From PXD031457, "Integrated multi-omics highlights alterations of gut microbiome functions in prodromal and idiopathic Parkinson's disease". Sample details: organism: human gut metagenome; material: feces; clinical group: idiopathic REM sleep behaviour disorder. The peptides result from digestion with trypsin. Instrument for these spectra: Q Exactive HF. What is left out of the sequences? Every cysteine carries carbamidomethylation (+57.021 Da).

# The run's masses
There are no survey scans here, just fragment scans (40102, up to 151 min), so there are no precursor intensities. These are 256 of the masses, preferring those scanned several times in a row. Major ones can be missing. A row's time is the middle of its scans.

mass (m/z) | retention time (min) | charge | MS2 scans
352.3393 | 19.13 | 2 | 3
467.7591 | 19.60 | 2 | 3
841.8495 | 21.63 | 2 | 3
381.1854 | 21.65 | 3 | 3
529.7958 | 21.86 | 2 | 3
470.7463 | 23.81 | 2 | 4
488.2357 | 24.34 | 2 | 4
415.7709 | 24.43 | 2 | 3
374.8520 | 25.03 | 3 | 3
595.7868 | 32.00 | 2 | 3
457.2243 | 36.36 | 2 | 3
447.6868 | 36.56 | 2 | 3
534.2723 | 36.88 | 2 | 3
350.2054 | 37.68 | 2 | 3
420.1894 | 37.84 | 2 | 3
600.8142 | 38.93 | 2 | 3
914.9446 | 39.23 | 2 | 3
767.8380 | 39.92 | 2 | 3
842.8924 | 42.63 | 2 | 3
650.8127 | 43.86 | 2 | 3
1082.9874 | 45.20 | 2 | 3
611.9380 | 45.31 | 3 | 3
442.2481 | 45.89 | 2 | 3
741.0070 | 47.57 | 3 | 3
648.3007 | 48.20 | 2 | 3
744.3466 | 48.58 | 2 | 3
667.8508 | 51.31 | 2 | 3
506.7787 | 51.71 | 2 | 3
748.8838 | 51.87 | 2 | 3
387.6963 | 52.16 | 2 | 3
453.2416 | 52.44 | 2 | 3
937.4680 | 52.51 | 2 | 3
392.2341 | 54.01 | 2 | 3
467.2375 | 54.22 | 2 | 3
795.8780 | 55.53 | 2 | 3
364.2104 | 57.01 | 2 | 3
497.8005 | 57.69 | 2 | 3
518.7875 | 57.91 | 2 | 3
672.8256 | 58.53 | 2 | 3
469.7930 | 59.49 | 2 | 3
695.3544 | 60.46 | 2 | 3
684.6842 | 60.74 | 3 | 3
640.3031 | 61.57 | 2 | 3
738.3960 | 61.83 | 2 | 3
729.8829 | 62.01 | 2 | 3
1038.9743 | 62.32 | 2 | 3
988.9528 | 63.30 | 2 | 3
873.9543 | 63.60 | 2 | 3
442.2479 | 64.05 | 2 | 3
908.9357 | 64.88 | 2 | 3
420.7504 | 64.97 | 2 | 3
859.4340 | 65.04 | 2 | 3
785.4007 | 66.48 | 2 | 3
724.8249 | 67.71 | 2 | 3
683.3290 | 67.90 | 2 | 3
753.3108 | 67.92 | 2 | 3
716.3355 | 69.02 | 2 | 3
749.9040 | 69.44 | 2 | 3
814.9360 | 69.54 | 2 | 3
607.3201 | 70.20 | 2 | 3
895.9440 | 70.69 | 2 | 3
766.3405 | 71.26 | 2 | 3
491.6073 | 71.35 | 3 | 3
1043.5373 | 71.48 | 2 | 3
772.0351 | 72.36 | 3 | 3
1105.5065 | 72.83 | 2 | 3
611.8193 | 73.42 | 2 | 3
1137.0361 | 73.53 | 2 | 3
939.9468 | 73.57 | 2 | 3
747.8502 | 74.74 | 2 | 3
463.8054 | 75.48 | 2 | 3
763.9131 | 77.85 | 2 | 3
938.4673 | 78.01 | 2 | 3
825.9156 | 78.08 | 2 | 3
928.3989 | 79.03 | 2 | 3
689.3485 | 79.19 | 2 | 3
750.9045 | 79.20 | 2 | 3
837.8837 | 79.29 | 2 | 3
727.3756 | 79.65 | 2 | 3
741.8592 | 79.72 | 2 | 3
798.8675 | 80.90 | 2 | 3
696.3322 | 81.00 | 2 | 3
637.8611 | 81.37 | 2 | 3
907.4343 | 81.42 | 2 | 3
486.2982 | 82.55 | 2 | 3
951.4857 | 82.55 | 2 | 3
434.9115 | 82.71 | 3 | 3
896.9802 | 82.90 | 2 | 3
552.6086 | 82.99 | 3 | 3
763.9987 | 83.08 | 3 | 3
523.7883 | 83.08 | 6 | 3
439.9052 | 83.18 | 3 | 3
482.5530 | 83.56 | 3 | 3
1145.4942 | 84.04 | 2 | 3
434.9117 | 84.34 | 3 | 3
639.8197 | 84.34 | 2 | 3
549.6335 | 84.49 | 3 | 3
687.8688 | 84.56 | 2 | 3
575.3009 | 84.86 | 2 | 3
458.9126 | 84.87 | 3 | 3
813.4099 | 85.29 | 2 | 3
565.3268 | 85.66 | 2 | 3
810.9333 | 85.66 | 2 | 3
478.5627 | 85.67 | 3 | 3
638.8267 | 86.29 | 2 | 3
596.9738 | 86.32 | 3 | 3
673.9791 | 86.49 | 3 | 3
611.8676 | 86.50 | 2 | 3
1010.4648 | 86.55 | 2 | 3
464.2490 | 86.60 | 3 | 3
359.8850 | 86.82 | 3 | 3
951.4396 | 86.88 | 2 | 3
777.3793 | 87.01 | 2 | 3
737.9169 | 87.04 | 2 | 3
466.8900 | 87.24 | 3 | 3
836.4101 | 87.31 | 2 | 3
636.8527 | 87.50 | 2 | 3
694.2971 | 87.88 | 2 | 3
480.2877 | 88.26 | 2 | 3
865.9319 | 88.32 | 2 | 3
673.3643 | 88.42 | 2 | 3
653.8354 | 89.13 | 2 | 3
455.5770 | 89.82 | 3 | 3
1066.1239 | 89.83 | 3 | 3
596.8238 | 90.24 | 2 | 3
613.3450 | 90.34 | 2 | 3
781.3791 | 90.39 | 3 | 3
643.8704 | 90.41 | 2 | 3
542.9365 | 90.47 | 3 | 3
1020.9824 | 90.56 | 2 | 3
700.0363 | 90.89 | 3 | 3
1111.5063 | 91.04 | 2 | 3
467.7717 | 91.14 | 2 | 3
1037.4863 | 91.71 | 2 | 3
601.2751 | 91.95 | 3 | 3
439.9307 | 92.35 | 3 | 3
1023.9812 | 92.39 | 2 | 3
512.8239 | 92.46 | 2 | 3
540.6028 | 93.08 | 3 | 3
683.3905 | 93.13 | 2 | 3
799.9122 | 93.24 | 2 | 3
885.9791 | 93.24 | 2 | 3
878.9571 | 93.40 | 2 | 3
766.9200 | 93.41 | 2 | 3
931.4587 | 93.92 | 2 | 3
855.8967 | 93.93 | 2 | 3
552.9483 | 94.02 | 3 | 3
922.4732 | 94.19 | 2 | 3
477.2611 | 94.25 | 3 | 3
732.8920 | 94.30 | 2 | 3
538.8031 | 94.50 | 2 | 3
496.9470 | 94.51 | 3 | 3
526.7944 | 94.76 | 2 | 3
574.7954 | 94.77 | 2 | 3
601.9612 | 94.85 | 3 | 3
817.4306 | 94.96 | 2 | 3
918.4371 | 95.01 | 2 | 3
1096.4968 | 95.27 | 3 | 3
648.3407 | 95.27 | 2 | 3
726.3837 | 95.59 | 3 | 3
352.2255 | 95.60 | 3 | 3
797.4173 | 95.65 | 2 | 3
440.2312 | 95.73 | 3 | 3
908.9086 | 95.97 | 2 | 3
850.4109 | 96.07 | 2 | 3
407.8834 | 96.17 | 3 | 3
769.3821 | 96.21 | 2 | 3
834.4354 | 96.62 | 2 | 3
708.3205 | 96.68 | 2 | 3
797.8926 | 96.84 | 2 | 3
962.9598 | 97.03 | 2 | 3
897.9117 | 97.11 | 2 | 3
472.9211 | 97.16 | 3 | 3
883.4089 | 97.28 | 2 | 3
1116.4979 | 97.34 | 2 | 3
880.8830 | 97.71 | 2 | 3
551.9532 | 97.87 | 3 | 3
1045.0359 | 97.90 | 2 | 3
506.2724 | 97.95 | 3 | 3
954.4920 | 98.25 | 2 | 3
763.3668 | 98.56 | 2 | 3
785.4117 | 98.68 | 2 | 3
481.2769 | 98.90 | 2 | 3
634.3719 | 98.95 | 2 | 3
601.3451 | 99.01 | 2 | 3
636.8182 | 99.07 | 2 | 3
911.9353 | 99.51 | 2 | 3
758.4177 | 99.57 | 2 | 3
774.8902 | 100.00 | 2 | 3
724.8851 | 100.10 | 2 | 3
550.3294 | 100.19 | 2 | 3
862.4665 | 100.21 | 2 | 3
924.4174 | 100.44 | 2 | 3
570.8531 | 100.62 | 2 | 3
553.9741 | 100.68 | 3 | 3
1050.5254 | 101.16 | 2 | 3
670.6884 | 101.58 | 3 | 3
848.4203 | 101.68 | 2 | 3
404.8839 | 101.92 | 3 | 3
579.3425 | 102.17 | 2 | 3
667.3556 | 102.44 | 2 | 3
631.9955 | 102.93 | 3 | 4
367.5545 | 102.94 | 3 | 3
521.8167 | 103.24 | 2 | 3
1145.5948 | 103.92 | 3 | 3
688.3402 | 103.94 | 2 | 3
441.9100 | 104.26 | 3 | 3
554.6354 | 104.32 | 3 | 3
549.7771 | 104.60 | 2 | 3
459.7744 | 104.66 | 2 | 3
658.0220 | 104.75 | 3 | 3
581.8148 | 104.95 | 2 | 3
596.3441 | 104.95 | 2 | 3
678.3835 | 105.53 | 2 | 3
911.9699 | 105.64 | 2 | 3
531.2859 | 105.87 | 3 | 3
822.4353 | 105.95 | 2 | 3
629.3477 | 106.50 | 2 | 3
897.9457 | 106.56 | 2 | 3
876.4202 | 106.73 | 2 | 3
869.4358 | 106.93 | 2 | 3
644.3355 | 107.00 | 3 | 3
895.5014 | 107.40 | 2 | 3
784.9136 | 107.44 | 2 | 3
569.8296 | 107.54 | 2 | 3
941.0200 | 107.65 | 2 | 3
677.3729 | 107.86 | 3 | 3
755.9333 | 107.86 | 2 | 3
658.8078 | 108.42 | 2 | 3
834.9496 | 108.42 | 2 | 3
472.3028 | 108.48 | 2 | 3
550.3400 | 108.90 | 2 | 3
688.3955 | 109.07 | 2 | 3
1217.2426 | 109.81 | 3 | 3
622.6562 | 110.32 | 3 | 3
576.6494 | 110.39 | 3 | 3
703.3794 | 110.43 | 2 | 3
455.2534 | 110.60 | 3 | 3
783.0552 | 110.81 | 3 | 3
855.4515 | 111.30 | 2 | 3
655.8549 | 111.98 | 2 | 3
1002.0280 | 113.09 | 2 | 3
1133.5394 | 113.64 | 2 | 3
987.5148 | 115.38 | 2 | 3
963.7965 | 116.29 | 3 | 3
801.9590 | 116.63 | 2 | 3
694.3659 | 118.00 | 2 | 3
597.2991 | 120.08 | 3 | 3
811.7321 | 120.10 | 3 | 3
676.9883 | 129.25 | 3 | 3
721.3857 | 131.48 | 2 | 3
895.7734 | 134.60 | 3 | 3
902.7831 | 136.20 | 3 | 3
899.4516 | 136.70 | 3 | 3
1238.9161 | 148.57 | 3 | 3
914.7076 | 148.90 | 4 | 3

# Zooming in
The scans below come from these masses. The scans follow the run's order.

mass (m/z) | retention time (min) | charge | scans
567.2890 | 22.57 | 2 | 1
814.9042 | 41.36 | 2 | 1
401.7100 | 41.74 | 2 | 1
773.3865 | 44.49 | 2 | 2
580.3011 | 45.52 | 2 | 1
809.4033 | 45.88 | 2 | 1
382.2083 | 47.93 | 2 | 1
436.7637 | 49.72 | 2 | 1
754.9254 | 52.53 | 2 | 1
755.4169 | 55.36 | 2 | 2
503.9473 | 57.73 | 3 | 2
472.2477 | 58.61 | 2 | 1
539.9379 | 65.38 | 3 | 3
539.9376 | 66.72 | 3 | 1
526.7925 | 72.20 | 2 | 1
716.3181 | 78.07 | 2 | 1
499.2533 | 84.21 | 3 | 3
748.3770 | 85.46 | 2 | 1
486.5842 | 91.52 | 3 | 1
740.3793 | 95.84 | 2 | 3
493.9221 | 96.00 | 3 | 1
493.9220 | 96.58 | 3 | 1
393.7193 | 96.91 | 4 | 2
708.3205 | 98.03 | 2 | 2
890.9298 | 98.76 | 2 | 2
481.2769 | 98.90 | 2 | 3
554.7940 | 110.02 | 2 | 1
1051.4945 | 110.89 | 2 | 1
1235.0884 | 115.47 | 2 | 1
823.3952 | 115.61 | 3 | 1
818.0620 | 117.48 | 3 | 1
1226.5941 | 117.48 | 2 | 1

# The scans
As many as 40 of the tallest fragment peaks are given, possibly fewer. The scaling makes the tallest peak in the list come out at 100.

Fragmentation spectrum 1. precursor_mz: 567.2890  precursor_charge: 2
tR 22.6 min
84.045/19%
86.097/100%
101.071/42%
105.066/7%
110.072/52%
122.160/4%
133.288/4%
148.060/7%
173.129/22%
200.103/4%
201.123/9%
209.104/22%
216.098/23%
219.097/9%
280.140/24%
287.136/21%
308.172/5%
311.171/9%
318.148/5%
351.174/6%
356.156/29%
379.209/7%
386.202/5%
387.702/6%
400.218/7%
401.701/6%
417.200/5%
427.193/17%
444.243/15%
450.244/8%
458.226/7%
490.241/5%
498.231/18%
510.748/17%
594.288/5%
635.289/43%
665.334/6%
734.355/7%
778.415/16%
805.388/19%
Identified fragments:
- 148.060: y1 +E
- 219.097: y2 +A
- 356.156: y3 +H
- 427.193: y4 +A
- 498.231: y5 +A
- 635.289: y6 +H
- 318.148: y6++
- 734.355: y7 +V
- 805.388: y8 +A
- 510.748: y10++ +SQ
- 201.123: b2 +IS
- 400.218: b4 +QA
- 778.415: b8
- 458.226: y9-H2O++
- 311.171: b3-H2O
- 173.129: a2
- 200.103: QA internal
- 209.104: HA internal
- 216.098: SQ internal
- 280.140: HAA internal
- 287.136: SQA internal
- 308.172: AVH internal
- 379.209: AVHA internal
- 386.202: SQAV internal
- 417.200: HAAH internal
- 84.045: imm E-H2O
- 86.097: imm L/I
- 101.071: imm Q
- 110.072: imm H
Possible sequences:
  ISQAVHAAHAE: firm

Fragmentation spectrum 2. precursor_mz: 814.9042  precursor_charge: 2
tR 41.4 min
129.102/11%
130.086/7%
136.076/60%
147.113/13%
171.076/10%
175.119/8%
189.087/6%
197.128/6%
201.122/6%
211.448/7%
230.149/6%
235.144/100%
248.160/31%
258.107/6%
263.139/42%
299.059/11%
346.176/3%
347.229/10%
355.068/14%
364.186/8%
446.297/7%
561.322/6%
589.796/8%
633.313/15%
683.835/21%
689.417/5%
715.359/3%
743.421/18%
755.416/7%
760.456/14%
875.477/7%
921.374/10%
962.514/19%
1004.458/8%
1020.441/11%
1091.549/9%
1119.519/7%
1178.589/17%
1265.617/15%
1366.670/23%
Identified fragments:
- 147.113: y1 +K
- 248.160: y2 +T
- 347.229: y3 +V
- 446.297: y4 +V
- 561.322: y5 +D
- 689.417: y6 +K
- 760.456: y7 +A
- 875.477: y8 +D
- 962.514: y9 +S
- 1091.549: y10 +E
- 1178.589: y11 +S
- 589.796: y11++
- 1265.617: y12 +S
- 633.313: y12++
- 1366.670: y13 +T
- 683.835: y13++
- 263.139: b2 +YV
- 364.186: b3 +T
- 129.102: y1-H2O
- 130.086: y1-NH3
- 230.149: y2-H2O
- 743.421: y7-NH3
- 346.176: b3-H2O
- 235.144: a2
- 171.076: TS-H2O internal
- 189.087: TS internal
- 201.122: VT internal
- 136.076: imm Y
Possible sequences:
  YVTSSESDAKDVVTK: firm

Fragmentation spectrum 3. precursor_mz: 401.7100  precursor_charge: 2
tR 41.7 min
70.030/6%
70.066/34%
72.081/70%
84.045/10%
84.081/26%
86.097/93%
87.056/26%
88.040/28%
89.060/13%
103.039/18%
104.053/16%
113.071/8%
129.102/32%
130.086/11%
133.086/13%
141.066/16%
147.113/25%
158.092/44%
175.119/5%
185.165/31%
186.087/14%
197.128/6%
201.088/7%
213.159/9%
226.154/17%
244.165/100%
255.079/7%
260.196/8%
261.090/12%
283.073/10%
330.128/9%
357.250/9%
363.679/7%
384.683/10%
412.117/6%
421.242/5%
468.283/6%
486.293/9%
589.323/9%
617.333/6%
Identified fragments:
- 147.113: y1 +K
- 244.165: y2 +P
- 357.250: y3 +I
- 486.293: y4 +E
- 617.333: y5 +M
- 186.087: b2 +NA
- 129.102: y1-H2O
- 130.086: y1-NH3
- 226.154: y2-H2O
- 468.283: y4-H2O
- 87.056: a1
- 158.092: a2
- 261.090: ME internal
- 70.066: imm P
- 84.045: imm E-H2O
- 84.081: imm K-NH3
- 86.097: imm L/I
- 104.053: imm M
Possible sequences:
  NAMEIPK: firm

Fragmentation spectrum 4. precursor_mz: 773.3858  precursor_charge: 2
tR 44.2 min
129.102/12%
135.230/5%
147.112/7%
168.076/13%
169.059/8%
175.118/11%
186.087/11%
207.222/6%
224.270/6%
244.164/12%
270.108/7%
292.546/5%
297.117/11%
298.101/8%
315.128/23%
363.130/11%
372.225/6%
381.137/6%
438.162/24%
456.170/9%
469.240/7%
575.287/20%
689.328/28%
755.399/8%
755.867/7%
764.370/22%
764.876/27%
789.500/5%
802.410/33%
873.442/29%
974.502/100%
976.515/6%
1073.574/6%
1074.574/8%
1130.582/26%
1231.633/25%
Identified fragments:
- 175.118: y1 +R
- 575.287: y5
- 689.328: y6 +N
- 802.410: y7 +L
- 873.442: y8 +A
- 974.502: y9 +T
- 1073.574: y10 +V
- 1130.582: y11 +G
- 1231.633: y12 +T
- 186.087: b2 +QG
- 315.128: b3 +E
- 168.076: b2-H2O
- 169.059: b2-NH3
- 297.117: b3-H2O
- 298.101: b3-NH3
- 456.170: b5-NH3
- 764.370: parent-H2O++
- 764.876: parent-NH3++
- 1074.574: y10 isotope
Possible sequences:
  QGETGVTALNTNANR: firm

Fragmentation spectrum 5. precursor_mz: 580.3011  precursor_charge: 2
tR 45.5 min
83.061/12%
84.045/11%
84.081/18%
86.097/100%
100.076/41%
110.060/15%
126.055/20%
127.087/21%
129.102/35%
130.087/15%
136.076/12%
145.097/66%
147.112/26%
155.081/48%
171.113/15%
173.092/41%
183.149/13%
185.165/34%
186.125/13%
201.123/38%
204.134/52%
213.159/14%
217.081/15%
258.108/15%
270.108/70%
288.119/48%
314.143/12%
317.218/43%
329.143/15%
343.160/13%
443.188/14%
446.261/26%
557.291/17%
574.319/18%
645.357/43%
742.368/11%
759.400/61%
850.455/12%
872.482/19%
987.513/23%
Identified fragments:
- 147.112: y1 +K
- 204.134: y2 +G
- 317.218: y3 +L
- 446.261: y4 +E
- 574.319: y5 +Q
- 645.357: y6 +A
- 759.400: y7 +N
- 872.482: y8 +L
- 987.513: y9 +D
- 173.092: b2 +AT
- 288.119: b3 +D
- 129.102: y1-H2O
- 130.087: y1-NH3
- 186.125: y2-H2O
- 557.291: y5-NH3
- 742.368: y7-NH3
- 155.081: b2-H2O
- 270.108: b3-H2O
- 145.097: a2
- 171.113: LG internal
- 217.081: TD internal
- 258.108: QE internal
- 329.143: AQE internal
- 343.160: DLN internal
- 443.188: NAQE internal
- 84.045: imm E-H2O
- 84.081: imm K-NH3
- 86.097: imm L/I
Possible sequences:
  ATDLNAQELGK: firm

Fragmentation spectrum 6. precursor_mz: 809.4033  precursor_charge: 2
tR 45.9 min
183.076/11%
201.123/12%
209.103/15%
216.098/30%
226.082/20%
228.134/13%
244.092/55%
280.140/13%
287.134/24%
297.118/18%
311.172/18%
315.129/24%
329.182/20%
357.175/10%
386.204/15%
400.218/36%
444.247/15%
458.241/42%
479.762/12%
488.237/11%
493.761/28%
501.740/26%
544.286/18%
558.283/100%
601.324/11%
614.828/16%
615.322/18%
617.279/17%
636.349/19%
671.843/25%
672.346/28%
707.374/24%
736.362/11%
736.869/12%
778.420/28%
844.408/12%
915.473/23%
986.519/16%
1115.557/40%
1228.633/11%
Relative to scan 1, the neutral mass is about 484.23 Da heavier. Shared peaks include scan 1's b2, b4 and b8.
Identified fragments:
- 201.123: b2 +IS
- 329.182: b3 +Q
- 400.218: b4 +A
- 636.349: b6 +VH
- 707.374: b7 +A
- 778.420: b8 +A
- 915.473: b9 +H
- 458.241: b9++
- 986.519: b10 +A
- 493.761: b10++
- 1115.557: b11 +E
- 558.283: b11++
- 1228.633: b12 +I
- 614.828: b12++
- 671.843: b13++ +N
- 736.362: b14++ +E
- 311.172: b3-H2O
- 209.103: HA internal
- 216.098: SQ internal
- 226.082: NE-H2O internal
- 228.134: IN internal
- 244.092: NE internal
- 280.140: HAA internal
- 287.134: SQA internal
- 297.118: NEA-H2O internal
- 315.129: NEA internal
- 357.175: EIN internal
- 386.204: SQAV internal
- 672.346: b13++ isotope
- 736.869: b14++ isotope
Possible sequences:
  ISQAVHAAHAEINEAG: firm

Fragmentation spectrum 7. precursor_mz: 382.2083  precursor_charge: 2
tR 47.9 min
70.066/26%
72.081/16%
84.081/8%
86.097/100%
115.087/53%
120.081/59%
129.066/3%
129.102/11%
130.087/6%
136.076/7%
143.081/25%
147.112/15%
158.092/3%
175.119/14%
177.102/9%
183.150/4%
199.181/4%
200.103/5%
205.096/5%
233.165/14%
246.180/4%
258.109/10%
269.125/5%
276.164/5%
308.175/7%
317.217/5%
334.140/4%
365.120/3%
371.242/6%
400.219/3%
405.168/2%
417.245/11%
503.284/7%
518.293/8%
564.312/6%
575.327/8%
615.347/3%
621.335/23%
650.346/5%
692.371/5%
Identified fragments:
- 175.119: y1 +R
- 417.245: y3 +EI
- 564.312: y4 +F
- 621.335: y5 +G
- 692.371: y6 +A
- 143.081: b2 +AA
- 200.103: b3 +G
- 158.092: y1-NH3
- 400.219: y3-NH3
- 115.087: a2
- 129.066: AG internal
- 177.102: GF-CO internal
- 205.096: GF internal
- 334.140: GFE internal
- 86.097: imm L/I
- 120.081: imm F
Possible sequences:
  AAGFEIR: fair

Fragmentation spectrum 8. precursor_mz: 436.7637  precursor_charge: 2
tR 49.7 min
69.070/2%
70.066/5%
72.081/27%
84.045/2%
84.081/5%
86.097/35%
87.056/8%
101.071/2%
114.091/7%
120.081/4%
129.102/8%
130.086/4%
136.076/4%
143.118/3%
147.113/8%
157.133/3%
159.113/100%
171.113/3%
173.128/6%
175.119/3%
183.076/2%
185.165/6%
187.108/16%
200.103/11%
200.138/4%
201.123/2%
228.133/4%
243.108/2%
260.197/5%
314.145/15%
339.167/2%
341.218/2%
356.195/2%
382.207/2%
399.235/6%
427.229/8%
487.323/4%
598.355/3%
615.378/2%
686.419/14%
Identified fragments:
- 147.113: y1 +K
- 260.197: y2 +L
- 487.323: y4 +NI
- 615.378: y5 +Q
- 686.419: y6 +A
- 187.108: b2 +SV
- 129.102: y1-H2O
- 130.086: y1-NH3
- 598.355: y5-NH3
- 159.113: a2
- 143.118: VA-CO internal
- 171.113: VA internal
- 200.103: AQ internal
- 200.138: NI-CO internal
- 228.133: NI internal
- 243.108: QN internal
- 314.145: AQN internal
- 341.218: NIL internal
- 356.195: QNI internal
- 427.229: AQNI internal
- 72.081: imm V
- 84.045: imm Q-NH3
- 84.081: imm K-NH3
- 86.097: imm L/I
- 87.056: imm N
- 101.071: imm Q
Possible sequences:
  SVAQNILK: firm

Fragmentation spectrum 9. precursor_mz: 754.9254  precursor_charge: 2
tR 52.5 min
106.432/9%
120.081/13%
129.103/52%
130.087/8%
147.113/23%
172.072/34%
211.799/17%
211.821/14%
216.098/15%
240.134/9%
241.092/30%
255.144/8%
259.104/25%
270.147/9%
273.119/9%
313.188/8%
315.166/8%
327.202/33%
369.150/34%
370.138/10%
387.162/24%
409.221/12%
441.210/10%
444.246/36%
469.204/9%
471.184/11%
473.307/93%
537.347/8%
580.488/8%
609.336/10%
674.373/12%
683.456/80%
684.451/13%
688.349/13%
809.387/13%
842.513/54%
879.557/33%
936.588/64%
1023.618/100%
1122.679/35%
Identified fragments:
- 147.113: y1 +K
- 473.307: y4 +PTK
- 879.557: y8
- 936.588: y9 +G
- 1023.618: y10 +S
- 1122.679: y11 +V
- 172.072: b2 +NG
- 259.104: b3 +S
- 387.162: b4 +Q
- 129.103: y1-H2O
- 130.087: y1-NH3
- 241.092: b3-H2O
- 369.150: b4-H2O
- 370.138: b4-NH3
- 469.204: b5-NH3
- 809.387: b9-NH3
- 216.098: SQ internal
- 273.119: GSQ internal
- 315.166: SQV internal
- 327.202: PTK internal
Possible sequences:
  NGSQVSGPVPLPTKK: firm

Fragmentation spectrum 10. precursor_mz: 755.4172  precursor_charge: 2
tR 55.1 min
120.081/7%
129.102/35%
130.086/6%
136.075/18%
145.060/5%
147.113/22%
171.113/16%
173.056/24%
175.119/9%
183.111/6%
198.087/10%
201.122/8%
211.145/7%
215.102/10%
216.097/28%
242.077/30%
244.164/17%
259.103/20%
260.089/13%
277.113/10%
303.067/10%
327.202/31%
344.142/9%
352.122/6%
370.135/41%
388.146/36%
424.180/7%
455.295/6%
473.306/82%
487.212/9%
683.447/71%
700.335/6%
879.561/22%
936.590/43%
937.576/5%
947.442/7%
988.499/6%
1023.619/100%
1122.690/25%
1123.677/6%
Against scan 9, the neutral mass is about 0.98 Da heavier. The peaks in common include that scan's y1, y4, y8, y9, y10 and y11. Moved by the same mass: that scan's b2 to 173.056, b3 to 260.089, b4 to 388.146.
Identified fragments:
- 147.113: y1 +K
- 473.306: y4 +PTK
- 683.447: y6 +PL
- 879.561: y8 +PV
- 936.590: y9 +G
- 1023.619: y10 +S
- 1122.690: y11 +V
- 173.056: b2 +N[Deamidated]G
- 260.089: b3 +S
- 388.146: b4 +Q
- 487.212: b5 +V
- 129.102: y1-H2O
- 130.086: y1-NH3
- 455.295: y4-H2O
- 242.077: b3-H2O
- 370.135: b4-H2O
- 145.060: a2
- 198.087: SQ-H2O internal
- 211.145: PL internal
- 216.097: SQ internal
- 327.202: PTK internal
Possible sequences:
  N[Deamidated]GSQVSGPVPLPTKK: firm

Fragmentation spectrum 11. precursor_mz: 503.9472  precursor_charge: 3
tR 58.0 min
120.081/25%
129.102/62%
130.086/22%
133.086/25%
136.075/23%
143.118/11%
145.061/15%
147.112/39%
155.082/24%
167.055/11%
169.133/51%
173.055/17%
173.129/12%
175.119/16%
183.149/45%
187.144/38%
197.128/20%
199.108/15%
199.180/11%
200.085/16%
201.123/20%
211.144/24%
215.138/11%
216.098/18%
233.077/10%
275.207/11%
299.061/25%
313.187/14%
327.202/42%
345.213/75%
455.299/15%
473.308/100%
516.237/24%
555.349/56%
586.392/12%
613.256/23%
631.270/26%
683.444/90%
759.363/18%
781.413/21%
Same neutral mass as scan 10, at another charge, but 3 min later. The peaks in common include scan 10's b2, y1, y4 and y6.
Identified fragments:
- 147.112: y1 +K
- 275.207: y2 +K
- 473.308: y4 +PT
- 586.392: y5 +L
- 683.444: y6 +P
- 173.055: b2 +N[Deamidated]G
- 631.270: b7
- 129.102: y1-H2O
- 130.086: y1-NH3
- 455.299: y4-H2O
- 613.256: b7-H2O
- 145.061: a2
- 327.202: PTK internal
Possible sequences:
  N[Deamidated]GSQVSGPVPLPTKK: firm

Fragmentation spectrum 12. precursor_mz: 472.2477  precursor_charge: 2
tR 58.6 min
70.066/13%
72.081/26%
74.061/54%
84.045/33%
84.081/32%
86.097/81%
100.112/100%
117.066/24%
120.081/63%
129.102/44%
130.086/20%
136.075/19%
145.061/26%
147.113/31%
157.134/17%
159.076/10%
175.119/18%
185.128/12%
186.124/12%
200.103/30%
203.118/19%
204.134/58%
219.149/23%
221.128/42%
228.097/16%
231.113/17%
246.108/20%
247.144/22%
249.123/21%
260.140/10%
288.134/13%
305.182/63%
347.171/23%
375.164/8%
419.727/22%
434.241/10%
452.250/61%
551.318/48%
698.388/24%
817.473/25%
Identified fragments:
- 147.113: y1 +K
- 204.134: y2 +G
- 305.182: y3 +T
- 452.250: y4 +F
- 551.318: y5 +V
- 698.388: y6 +F
- 145.061: b2 +SG
- 246.108: b3 +T
- 129.102: y1-H2O
- 130.086: y1-NH3
- 186.124: y2-H2O
- 434.241: y4-H2O
- 419.727: y8-H2O++
- 228.097: b3-H2O
- 375.164: b4-H2O
- 117.066: a2
- 159.076: GT internal
- 219.149: FV-CO internal
- 221.128: TF-CO internal
- 231.113: TF-H2O internal
- 247.144: FV internal
- 249.123: TF internal
- 72.081: imm V
- 74.061: imm T
- 84.081: imm K-NH3
- 120.081: imm F
Possible sequences:
  SGTFVFTGK: firm

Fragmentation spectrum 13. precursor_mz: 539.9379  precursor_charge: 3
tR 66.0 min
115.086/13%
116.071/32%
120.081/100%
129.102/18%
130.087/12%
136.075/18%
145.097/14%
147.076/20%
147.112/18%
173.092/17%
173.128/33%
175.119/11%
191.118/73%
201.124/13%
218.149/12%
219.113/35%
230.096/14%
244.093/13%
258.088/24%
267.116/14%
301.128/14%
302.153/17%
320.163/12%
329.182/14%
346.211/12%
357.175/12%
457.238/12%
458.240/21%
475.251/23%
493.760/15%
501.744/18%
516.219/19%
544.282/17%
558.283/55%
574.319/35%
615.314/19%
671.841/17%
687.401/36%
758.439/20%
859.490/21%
Same neutral mass as scan 6, at another charge, but 20 min later. The peaks in common include that scan's b2, b3, b9++, b10++, b11++ and b13++.
Identified fragments:
- 147.076: y2 +AG
- 201.124: b2 +IS
- 329.182: b3 +Q
- 458.240: b9++
- 493.760: b10++ +A
- 558.283: b11++ +E
- 671.841: b13++ +IN
- 173.128: a2
- 357.175: EIN internal
Possible sequences:
  ISQAVHAAHAEINEAG: good

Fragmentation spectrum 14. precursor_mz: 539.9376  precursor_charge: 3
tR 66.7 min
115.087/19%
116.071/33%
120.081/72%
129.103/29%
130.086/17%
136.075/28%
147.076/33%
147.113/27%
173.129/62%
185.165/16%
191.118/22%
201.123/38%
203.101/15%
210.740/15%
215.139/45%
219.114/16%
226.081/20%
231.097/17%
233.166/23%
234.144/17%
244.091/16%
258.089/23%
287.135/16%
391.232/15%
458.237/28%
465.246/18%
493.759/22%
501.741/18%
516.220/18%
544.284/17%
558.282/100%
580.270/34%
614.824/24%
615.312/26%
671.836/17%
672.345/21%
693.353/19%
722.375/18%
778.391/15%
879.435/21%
Same precursor as scan 13. Shared peaks include scan 13's b2, b10++, b11++ and y2.
Identified fragments:
- 147.076: y2 +AG
- 201.123: b2 +IS
- 493.759: b10++
- 558.282: b11++ +E
- 614.824: b12++ +I
- 173.129: a2
- 287.135: SQA internal
Possible sequences:
  ISQAVHAAHAEINEAG: good

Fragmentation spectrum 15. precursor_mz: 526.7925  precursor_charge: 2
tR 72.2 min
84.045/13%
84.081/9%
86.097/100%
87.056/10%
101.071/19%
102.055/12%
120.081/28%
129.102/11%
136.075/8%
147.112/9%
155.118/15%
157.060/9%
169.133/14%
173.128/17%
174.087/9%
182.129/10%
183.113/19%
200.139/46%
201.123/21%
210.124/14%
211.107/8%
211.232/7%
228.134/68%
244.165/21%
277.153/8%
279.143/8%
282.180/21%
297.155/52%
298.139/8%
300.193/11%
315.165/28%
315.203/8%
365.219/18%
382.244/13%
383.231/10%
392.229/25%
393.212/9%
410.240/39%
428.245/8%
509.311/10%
Identified fragments:
- 147.112: y1 +K
- 244.165: y2 +P
- 315.203: y3 +A
- 129.102: y1-H2O
- 87.056: a1
- 174.087: a2
- 282.180: IAP internal
- 84.081: imm K-NH3
- 86.097: imm L/I
- 120.081: imm F
- 136.075: imm Y
Possible sequences:
  NSFIYIAPK: good

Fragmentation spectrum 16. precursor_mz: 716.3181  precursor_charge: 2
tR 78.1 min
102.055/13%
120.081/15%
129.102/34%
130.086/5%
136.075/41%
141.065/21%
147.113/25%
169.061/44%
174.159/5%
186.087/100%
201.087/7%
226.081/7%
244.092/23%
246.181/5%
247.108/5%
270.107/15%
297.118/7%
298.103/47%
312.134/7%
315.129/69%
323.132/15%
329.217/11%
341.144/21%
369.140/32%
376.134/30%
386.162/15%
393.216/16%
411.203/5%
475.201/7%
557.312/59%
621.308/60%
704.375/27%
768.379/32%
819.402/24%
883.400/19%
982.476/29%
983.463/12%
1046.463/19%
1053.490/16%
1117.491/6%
Identified fragments:
- 147.113: y1 +K
- 246.181: y2 +V
- 393.216: y3 +M[Oxidation]
- 621.308: y5 +PM
- 768.379: y6 +F
- 883.400: y7 +D
- 1046.463: y8 +Y
- 1117.491: y9 +A
- 186.087: b2 +AN
- 315.129: b3 +E
- 386.162: b4 +A
- 129.102: y1-H2O
- 130.086: y1-NH3
- 329.217: y3-CH4SO
- 557.312: y5-CH4SO
- 704.375: y6-CH4SO
- 819.402: y7-CH4SO
- 169.061: b2-NH3
- 297.118: b3-H2O
- 298.103: b3-NH3
- 369.140: b4-NH3
- 201.087: EA internal
- 226.081: NE-H2O internal
- 244.092: NE internal
- 376.134: PMM[Oxidation] internal
- 475.201: PMM[Oxidation]V internal
- 102.055: imm E
- 120.081: imm F
- 136.075: imm Y
Possible sequences:
  ANEAYDFPMM[Oxidation]VK: good
  ANEAYDFPM[Oxidation]MVK: speculative
Too few site-determining ions to place the modification firmly.

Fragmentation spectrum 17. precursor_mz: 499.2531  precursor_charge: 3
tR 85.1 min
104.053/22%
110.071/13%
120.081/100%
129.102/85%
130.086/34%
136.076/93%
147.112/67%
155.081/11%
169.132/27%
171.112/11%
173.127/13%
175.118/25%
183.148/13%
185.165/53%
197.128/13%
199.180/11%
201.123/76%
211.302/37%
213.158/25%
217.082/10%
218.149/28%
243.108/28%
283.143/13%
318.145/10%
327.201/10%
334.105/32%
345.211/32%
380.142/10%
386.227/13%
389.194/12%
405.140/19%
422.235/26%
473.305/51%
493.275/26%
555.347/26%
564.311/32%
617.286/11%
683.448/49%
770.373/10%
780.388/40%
Identified fragments:
- 147.112: y1 +K
- 218.149: y2 +A
- 422.235: y4 +GF
- 493.275: y5 +A
- 564.311: y6 +A
- 780.388: y8 +TD
- 213.158: b2 +VL
- 617.286: b6
- 129.102: y1-H2O
- 130.086: y1-NH3
- 201.123: y2-NH3
- 185.165: a2
- 171.112: AV internal
- 217.082: TD internal
- 318.145: M[Oxidation]AV internal
- 334.105: ADM[Oxidation] internal
- 405.140: ADM[Oxidation]A internal
- 104.053: imm M
- 120.081: imm F
Possible sequences:
  VLADM[Oxidation]AVTDAAGFAK: firm

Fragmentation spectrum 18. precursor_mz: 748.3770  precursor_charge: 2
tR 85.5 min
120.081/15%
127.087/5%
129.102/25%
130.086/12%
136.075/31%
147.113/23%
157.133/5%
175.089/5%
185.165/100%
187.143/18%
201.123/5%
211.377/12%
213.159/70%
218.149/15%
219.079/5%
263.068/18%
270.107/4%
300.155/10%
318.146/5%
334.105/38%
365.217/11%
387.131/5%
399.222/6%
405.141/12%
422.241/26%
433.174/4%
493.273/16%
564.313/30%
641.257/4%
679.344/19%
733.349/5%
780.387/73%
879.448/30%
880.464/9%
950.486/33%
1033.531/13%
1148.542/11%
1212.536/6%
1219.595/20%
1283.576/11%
The same neutral mass as scan 17, in a different charge state and at about the same time. The peaks in common include scan 17's b2, y1, y2, y4, y5, y6 and y8.
Identified fragments:
- 147.113: y1 +K
- 218.149: y2 +A
- 365.217: y3 +F
- 422.241: y4 +G
- 493.273: y5 +A
- 564.313: y6 +A
- 679.344: y7 +D
- 780.387: y8 +T
- 879.448: y9 +V
- 950.486: y10 +A
- 1212.536: y12 +DM[Oxidation]
- 1283.576: y13 +A
- 213.159: b2 +VL
- 399.222: b4 +AD
- 129.102: y1-H2O
- 130.086: y1-NH3
- 201.123: y2-NH3
- 1033.531: y11-CH4SO
- 1219.595: y13-CH4SO
- 185.165: a2
- 219.079: M[Oxidation]A internal
- 263.068: DM[Oxidation] internal
- 300.155: LAD internal
- 318.146: M[Oxidation]AV internal
- 334.105: ADM[Oxidation] internal
- 405.141: ADM[Oxidation]A internal
- 433.174: DM[Oxidation]AV internal
- 120.081: imm F
Possible sequences:
  VLADM[Oxidation]AVTDAAGFAK: firm

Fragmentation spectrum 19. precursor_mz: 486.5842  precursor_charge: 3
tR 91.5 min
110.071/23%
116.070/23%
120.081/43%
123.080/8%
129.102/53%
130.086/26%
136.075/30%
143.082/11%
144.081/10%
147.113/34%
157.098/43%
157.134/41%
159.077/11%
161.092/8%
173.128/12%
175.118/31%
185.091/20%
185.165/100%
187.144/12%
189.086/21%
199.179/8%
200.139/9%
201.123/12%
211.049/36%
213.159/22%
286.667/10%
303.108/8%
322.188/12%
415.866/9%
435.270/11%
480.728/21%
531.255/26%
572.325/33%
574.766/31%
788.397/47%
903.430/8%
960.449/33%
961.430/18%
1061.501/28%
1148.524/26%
Identified fragments:
- 175.118: y1 +R
- 322.188: y2 +F
- 435.270: y3 +L
- 572.325: y4 +H
- 286.667: y4++
- 788.397: y6 +SE
- 903.430: y7 +D
- 960.449: y8 +G
- 480.728: y8++
- 1061.501: y9 +T
- 531.255: y9++
- 1148.524: y10 +S
- 574.766: y10++
- 415.866: y11+++ +P
- 213.159: b2 +VI
- 185.165: a2
- 157.098: PS-CO internal
- 159.077: TG internal
- 161.092: ST-CO internal
- 185.091: PS internal
- 189.086: ST internal
- 110.071: imm H
- 120.081: imm F
Possible sequences:
  VIPSTGDSEHLFR: firm

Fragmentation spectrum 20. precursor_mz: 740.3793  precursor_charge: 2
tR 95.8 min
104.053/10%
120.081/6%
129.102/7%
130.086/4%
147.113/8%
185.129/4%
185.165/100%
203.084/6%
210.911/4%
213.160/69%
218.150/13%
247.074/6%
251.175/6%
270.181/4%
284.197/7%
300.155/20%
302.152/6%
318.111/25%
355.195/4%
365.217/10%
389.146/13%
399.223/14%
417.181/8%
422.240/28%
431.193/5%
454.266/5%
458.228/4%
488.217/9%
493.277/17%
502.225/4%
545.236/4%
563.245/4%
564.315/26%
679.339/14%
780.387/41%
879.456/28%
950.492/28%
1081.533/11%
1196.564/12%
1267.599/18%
Against scan 17, this peptide measures about 15.99 Da lighter. Shared peaks include scan 17's b2, y1, y2, y4, y5, y6 and y8.
Identified fragments:
- 147.113: y1 +K
- 218.150: y2 +A
- 365.217: y3 +F
- 422.240: y4 +G
- 493.277: y5 +A
- 564.315: y6 +A
- 679.339: y7 +D
- 780.387: y8 +T
- 879.456: y9 +V
- 950.492: y10 +A
- 1081.533: y11 +M
- 1196.564: y12 +D
- 1267.599: y13 +A
- 213.160: b2 +VL
- 284.197: b3 +A
- 399.223: b4 +D
- 129.102: y1-H2O
- 130.086: y1-NH3
- 185.165: a2
- 185.129: LA internal
- 203.084: MA internal
- 247.074: DM internal
- 300.155: LAD internal
- 302.152: MAV internal
- 318.111: ADM internal
- 389.146: ADMA internal
- 417.181: DMAV internal
- 431.193: LADM internal
- 104.053: imm M
- 120.081: imm F
Possible sequences:
  VLADMAVTDAAGFAK: firm

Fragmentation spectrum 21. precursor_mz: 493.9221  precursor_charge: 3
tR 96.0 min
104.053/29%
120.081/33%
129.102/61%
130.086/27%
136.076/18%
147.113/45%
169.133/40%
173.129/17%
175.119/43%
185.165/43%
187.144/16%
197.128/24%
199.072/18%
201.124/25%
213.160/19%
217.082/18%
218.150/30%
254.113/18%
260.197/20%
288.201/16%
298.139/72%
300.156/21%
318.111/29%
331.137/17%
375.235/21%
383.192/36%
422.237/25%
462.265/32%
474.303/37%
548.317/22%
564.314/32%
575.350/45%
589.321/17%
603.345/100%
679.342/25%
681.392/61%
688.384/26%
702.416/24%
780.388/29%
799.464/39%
Same neutral mass as scan 20, in a different charge state and at about the same time. Shared peaks include that scan's b2, y1, y2, y4, y6, y7 and y8.
Identified fragments:
- 147.113: y1 +K
- 218.150: y2 +A
- 422.237: y4 +GF
- 564.314: y6 +AA
- 679.342: y7 +D
- 780.388: y8 +T
- 213.160: b2 +VL
- 129.102: y1-H2O
- 130.086: y1-NH3
- 201.124: y2-NH3
- 185.165: a2
- 300.156: LAD internal
- 318.111: ADM internal
- 104.053: imm M
- 120.081: imm F
Possible sequences:
  VLADMAVTDAAGFAK: firm
Likely also present: KVAPLGDPVEVTVR, charge 3, m/z 493.96; its peaks: y1 175.119, y3 375.235, y4 474.303, y5 603.345, b7 681.392, y6 702.416, y7 799.464

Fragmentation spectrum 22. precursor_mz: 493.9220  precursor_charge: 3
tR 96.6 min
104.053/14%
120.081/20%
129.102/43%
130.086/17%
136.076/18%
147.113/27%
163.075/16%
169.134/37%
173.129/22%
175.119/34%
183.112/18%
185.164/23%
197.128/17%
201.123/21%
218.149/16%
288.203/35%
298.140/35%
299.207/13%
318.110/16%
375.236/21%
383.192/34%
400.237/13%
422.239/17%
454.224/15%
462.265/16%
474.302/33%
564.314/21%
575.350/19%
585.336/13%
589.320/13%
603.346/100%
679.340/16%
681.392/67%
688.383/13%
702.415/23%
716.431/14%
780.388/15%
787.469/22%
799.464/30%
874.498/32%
Same neutral mass as scan 20, at another charge. Shared peaks include scan 20's y1, y2, y4, y6, y7 and y8.
Identified fragments:
- 147.113: y1 +K
- 218.149: y2 +A
- 183.112: y3++ +F
- 422.239: y4 +G
- 564.314: y6 +AA
- 679.340: y7 +D
- 780.388: y8 +T
- 129.102: y1-H2O
- 130.086: y1-NH3
- 201.123: y2-NH3
- 185.164: a2
- 318.110: ADM internal
- 104.053: imm M
- 120.081: imm F
Possible sequences:
  VLADMAVTDAAGFAK: firm
Likely also present: KVAPLGDPVEVTVR, charge 3, m/z 493.96; its peaks: y1 175.119, b3 299.207, y3 375.236, y4 474.302, y5 603.346, b7 681.392, y6 702.415, y7 799.464

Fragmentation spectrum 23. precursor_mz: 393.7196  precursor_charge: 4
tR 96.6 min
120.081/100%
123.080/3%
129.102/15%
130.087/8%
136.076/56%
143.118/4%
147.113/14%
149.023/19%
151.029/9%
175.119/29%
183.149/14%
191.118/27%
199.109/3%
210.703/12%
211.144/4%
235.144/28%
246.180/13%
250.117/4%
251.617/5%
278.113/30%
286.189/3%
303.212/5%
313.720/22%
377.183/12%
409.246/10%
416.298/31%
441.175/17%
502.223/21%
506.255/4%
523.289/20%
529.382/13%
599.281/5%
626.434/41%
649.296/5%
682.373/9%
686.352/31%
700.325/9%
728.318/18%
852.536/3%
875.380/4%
Identified fragments:
- 175.119: y1 +R
- 303.212: y2 +K
- 416.298: y3 +I
- 529.382: y4 +I
- 626.434: y5 +P
- 313.720: y5++
- 852.536: y7 +PE
- 286.189: y2-NH3
- 191.118: a2
- 183.149: PI-CO internal
- 211.144: PI internal
- 502.223: TERD internal
- 120.081: imm F
Possible sequences:
  AFTERDPEPIIKR: firm

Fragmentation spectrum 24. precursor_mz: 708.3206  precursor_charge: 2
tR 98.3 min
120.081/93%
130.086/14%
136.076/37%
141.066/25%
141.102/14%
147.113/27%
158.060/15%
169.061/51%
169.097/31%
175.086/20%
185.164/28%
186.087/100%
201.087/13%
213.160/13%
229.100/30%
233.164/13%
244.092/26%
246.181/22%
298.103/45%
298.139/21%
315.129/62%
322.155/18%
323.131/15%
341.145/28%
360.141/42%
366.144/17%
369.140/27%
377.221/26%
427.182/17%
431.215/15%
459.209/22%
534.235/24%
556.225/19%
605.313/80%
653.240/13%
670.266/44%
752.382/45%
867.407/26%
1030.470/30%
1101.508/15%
Compared with scan 16, this peptide measures about 15.99 Da lighter. Shared peaks include scan 16's b2, b3, y1 and y2. Moved by the same mass: scan 16's y3 to 377.221, y5 to 605.313, y6 to 752.382, y7 to 867.407, y8 to 1030.470.
Identified fragments:
- 147.113: y1 +K
- 246.181: y2 +V
- 377.221: y3 +M
- 605.313: y5 +PM
- 752.382: y6 +F
- 867.407: y7 +D
- 1030.470: y8 +Y
- 1101.508: y9 +A
- 186.087: b2 +AN
- 315.129: b3 +E
- 130.086: y1-NH3
- 169.061: b2-NH3
- 298.103: b3-NH3
- 369.140: b4-NH3
- 201.087: EA internal
- 229.100: PM internal
- 244.092: NE internal
- 360.141: PMM internal
- 459.209: PMMV internal
- 120.081: imm F
- 136.076: imm Y
Possible sequences:
  ANEAYDFPMMVK: firm

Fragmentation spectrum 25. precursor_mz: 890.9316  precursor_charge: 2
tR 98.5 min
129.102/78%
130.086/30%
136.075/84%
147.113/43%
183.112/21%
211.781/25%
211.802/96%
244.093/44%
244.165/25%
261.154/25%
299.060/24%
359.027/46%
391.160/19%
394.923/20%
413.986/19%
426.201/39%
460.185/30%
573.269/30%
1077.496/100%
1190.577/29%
Identified fragments:
- 147.113: y1 +K
- 261.154: y2 +N
- 1190.577: y12
- 244.093: b3 +N[Deamidated]GA
- 391.160: b4 +F
- 1077.496: b12
- 129.102: y1-H2O
- 130.086: y1-NH3
- 460.185: b5-H2O
- 573.269: b6-H2O
Possible sequences:
  N[Deamidated]GAFSLIGGGDSVACINK: good

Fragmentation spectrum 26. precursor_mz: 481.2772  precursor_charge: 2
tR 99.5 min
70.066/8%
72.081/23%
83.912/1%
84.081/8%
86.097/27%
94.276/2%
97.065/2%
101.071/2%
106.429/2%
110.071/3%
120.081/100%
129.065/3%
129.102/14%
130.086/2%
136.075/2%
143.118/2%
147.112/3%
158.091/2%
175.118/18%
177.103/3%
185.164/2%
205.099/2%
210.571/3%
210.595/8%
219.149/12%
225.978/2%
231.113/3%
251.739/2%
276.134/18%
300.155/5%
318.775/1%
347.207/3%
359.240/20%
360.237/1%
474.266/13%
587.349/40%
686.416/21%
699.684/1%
Identified fragments:
- 147.112: y1 +K
- 686.416: y6
- 276.134: b2 +QF
- 474.266: b4 +VV
- 587.349: b5 +L
- 129.102: y1-H2O
- 130.086: y1-NH3
- 101.071: a1
- 347.207: a3
- 72.081: imm V
- 84.081: imm K-NH3
- 86.097: imm L/I
- 120.081: imm F
Possible sequences:
  QFVVLNNK: good

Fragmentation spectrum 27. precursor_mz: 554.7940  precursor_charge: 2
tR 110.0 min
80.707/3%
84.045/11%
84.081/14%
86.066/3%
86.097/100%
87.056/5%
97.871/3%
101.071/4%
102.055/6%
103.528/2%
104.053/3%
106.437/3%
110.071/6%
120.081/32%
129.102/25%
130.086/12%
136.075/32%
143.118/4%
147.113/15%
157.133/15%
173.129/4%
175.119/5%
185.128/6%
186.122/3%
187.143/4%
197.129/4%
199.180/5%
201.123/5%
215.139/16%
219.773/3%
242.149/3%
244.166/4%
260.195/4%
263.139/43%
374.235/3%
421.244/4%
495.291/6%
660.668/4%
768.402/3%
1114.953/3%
Identified fragments: no ion series assigned
Possible sequences: no peptide assigned

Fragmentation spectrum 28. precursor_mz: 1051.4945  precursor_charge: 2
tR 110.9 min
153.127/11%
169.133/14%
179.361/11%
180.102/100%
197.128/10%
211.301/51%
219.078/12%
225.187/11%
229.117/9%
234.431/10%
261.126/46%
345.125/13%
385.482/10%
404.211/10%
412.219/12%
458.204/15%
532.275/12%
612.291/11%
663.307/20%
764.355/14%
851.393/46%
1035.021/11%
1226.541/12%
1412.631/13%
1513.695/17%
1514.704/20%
Identified fragments:
- 404.211: y4
- 532.275: y5 +Q
- 663.307: y6 +M
- 764.355: y7 +T
- 851.393: y8 +S
- 1412.631: y13
- 1513.695: y14 +T
- 261.126: b2 +LM[Oxidation]
- 197.128: b2-CH4SO
- 412.219: b5-CH4SO
- 458.204: b5-H2O
- 1514.704: y14 isotope
Possible sequences:
  LM[Oxidation]AGSITADEFVSTMQDAAK: good

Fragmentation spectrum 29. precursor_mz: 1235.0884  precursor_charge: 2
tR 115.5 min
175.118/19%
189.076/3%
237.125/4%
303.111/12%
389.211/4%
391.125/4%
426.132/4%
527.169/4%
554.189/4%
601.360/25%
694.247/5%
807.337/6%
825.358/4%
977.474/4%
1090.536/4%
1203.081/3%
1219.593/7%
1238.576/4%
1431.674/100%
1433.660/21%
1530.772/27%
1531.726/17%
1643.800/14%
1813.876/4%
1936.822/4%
Identified fragments:
- 175.118: y1 +R
- 389.211: y3 +VD
- 601.360: y5 +LV
- 977.474: y8 +TCD
- 1090.536: y9 +L
- 1219.593: y10 +E
- 1431.674: y12 +PD
- 1530.772: y13 +V
- 1643.800: y14 +L
- 825.358: b7
- 694.247: b6-H2O
- 807.337: b7-H2O
- 237.125: a2
- 391.125: M[Oxidation]DQ internal
- 426.132: YM[Oxidation]D internal
- 554.189: YM[Oxidation]DQ internal
Possible sequences:
  TYM[Oxidation]DQGLLVPDELTCDLVVDR selected as M+1: good

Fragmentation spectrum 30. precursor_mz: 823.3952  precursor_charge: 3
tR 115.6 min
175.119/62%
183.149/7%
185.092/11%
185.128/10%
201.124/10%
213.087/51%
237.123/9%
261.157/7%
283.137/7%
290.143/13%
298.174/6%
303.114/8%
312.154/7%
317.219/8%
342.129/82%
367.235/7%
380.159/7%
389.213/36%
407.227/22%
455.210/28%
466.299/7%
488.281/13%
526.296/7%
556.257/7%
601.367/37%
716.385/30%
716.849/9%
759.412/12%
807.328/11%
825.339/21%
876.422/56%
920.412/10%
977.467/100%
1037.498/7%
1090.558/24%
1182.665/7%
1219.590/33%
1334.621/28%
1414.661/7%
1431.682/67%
Identified fragments:
- 175.119: y1 +R
- 290.143: y2 +D
- 389.213: y3 +V
- 488.281: y4 +V
- 601.367: y5 +L
- 716.385: y6 +D
- 876.422: y7 +C
- 977.467: y8 +T
- 1090.558: y9 +L
- 1219.590: y10 +E
- 1334.621: y11 +D
- 1431.682: y12 +P
- 825.339: b7
- 1037.498: b9 +LV
- 1414.661: y12-NH3
- 807.328: b7-H2O
- 920.412: b8-H2O
- 237.123: a2
- 185.092: PD-CO internal
- 213.087: PD internal
- 312.154: VPD internal
- 342.129: PDE internal
- 455.210: PDEL internal
- 556.257: PDELT internal
Possible sequences:
  TYM[Oxidation]DQGLLVPDELTCDLVVDR: firm

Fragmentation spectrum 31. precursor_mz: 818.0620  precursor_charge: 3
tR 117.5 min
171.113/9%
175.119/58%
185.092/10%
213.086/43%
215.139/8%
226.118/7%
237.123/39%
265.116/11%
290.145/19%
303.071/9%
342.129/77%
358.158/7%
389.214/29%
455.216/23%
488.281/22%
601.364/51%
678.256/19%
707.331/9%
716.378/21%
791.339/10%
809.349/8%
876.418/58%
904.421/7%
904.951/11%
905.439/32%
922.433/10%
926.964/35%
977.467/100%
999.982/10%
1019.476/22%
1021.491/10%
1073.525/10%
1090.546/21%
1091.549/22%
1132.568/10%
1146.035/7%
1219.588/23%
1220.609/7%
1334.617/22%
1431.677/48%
Relative to scan 30, this peptide measures about 16.00 Da lighter. Shared peaks include scan 30's y4, y5, y7, y8, y9, y10, y11 and y12. Moved by the same mass: that scan's b7 to 809.349, b9 to 1021.491.
Identified fragments:
- 175.119: y1 +R
- 290.145: y2 +D
- 389.214: y3 +V
- 488.281: y4 +V
- 601.364: y5 +L
- 876.418: y7 +CD
- 977.467: y8 +T
- 1090.546: y9 +L
- 1219.588: y10 +E
- 1334.617: y11 +D
- 1431.677: y12 +P
- 265.116: b2 +TY
- 809.349: b7
- 922.433: b8 +L
- 1021.491: b9 +V
- 1073.525: y9-NH3
- 707.331: y12-H2O++
- 678.256: b6-H2O
- 791.339: b7-H2O
- 904.421: b8-H2O
- 237.123: a2
- 171.113: GL internal
- 185.092: PD-CO internal
- 213.086: PD internal
- 215.139: LT internal
- 342.129: PDE internal
- 358.158: DEL internal
- 1091.549: y9 isotope
Possible sequences:
  TYMDQGLLVPDELTCDLVVDR: firm

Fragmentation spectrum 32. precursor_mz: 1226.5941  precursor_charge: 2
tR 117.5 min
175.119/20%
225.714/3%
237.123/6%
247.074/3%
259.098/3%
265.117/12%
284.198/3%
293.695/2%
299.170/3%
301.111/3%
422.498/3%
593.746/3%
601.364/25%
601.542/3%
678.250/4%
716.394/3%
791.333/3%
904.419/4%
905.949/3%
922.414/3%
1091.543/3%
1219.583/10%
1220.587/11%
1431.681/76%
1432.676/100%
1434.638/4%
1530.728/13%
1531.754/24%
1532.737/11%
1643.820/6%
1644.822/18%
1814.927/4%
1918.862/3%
The same neutral mass as scan 31, in a different charge state and at about the same time. Shared peaks include scan 31's b2, b8, y1, y5, y10 and y12.
Identified fragments:
- 175.119: y1 +R
- 601.364: y5
- 716.394: y6 +D
- 1219.583: y10
- 1431.681: y12 +PD
- 1530.728: y13 +V
- 1643.820: y14 +L
- 265.117: b2 +TY
- 922.414: b8
- 678.250: b6-H2O
- 791.333: b7-H2O
- 904.419: b8-H2O
- 237.123: a2
- 247.074: MD internal
- 284.198: GLL internal
- 299.170: QGL internal
- 301.111: DQG internal
- 1220.587: y10 isotope
- 1432.676: y12 isotope
Possible sequences:
  TYMDQGLLVPDELTCDLVVDR: good

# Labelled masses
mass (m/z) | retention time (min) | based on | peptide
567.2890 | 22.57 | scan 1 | ISQAVHAAHAE
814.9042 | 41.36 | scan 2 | YVTSSESDAKDVVTK
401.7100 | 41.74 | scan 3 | NAMEIPK
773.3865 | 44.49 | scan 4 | QGETGVTALNTNANR
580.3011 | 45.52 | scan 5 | ATDLNAQELGK
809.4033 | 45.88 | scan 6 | ISQAVHAAHAEINEAG
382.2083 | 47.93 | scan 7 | AAGFEIR (uncertain)
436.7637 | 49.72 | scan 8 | SVAQNILK
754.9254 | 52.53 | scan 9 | NGSQVSGPVPLPTKK
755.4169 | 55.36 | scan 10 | N[Deamidated]GSQVSGPVPLPTKK
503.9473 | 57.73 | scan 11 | N[Deamidated]GSQVSGPVPLPTKK
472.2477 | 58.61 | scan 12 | SGTFVFTGK
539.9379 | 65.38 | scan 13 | ISQAVHAAHAEINEAG
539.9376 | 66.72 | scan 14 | ISQAVHAAHAEINEAG
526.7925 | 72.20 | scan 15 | NSFIYIAPK
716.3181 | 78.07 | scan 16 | ANEAYDFPMM[Oxidation]VK (site uncertain)
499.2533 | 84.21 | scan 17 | VLADM[Oxidation]AVTDAAGFAK
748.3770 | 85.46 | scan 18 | VLADM[Oxidation]AVTDAAGFAK
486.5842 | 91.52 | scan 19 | VIPSTGDSEHLFR
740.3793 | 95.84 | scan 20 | VLADMAVTDAAGFAK
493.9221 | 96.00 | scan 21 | VLADMAVTDAAGFAK
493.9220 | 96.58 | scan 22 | VLADMAVTDAAGFAK
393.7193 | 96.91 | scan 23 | AFTERDPEPIIKR
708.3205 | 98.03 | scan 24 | ANEAYDFPMMVK
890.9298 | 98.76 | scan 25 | N[Deamidated]GAFSLIGGGDSVACINK
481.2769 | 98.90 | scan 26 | QFVVLNNK
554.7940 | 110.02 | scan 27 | unknown
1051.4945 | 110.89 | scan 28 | LM[Oxidation]AGSITADEFVSTMQDAAK
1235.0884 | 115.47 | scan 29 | TYM[Oxidation]DQGLLVPDELTCDLVVDR selected as M+1
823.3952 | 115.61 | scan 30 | TYM[Oxidation]DQGLLVPDELTCDLVVDR
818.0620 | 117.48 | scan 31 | TYMDQGLLVPDELTCDLVVDR
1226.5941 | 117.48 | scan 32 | TYMDQGLLVPDELTCDLVVDR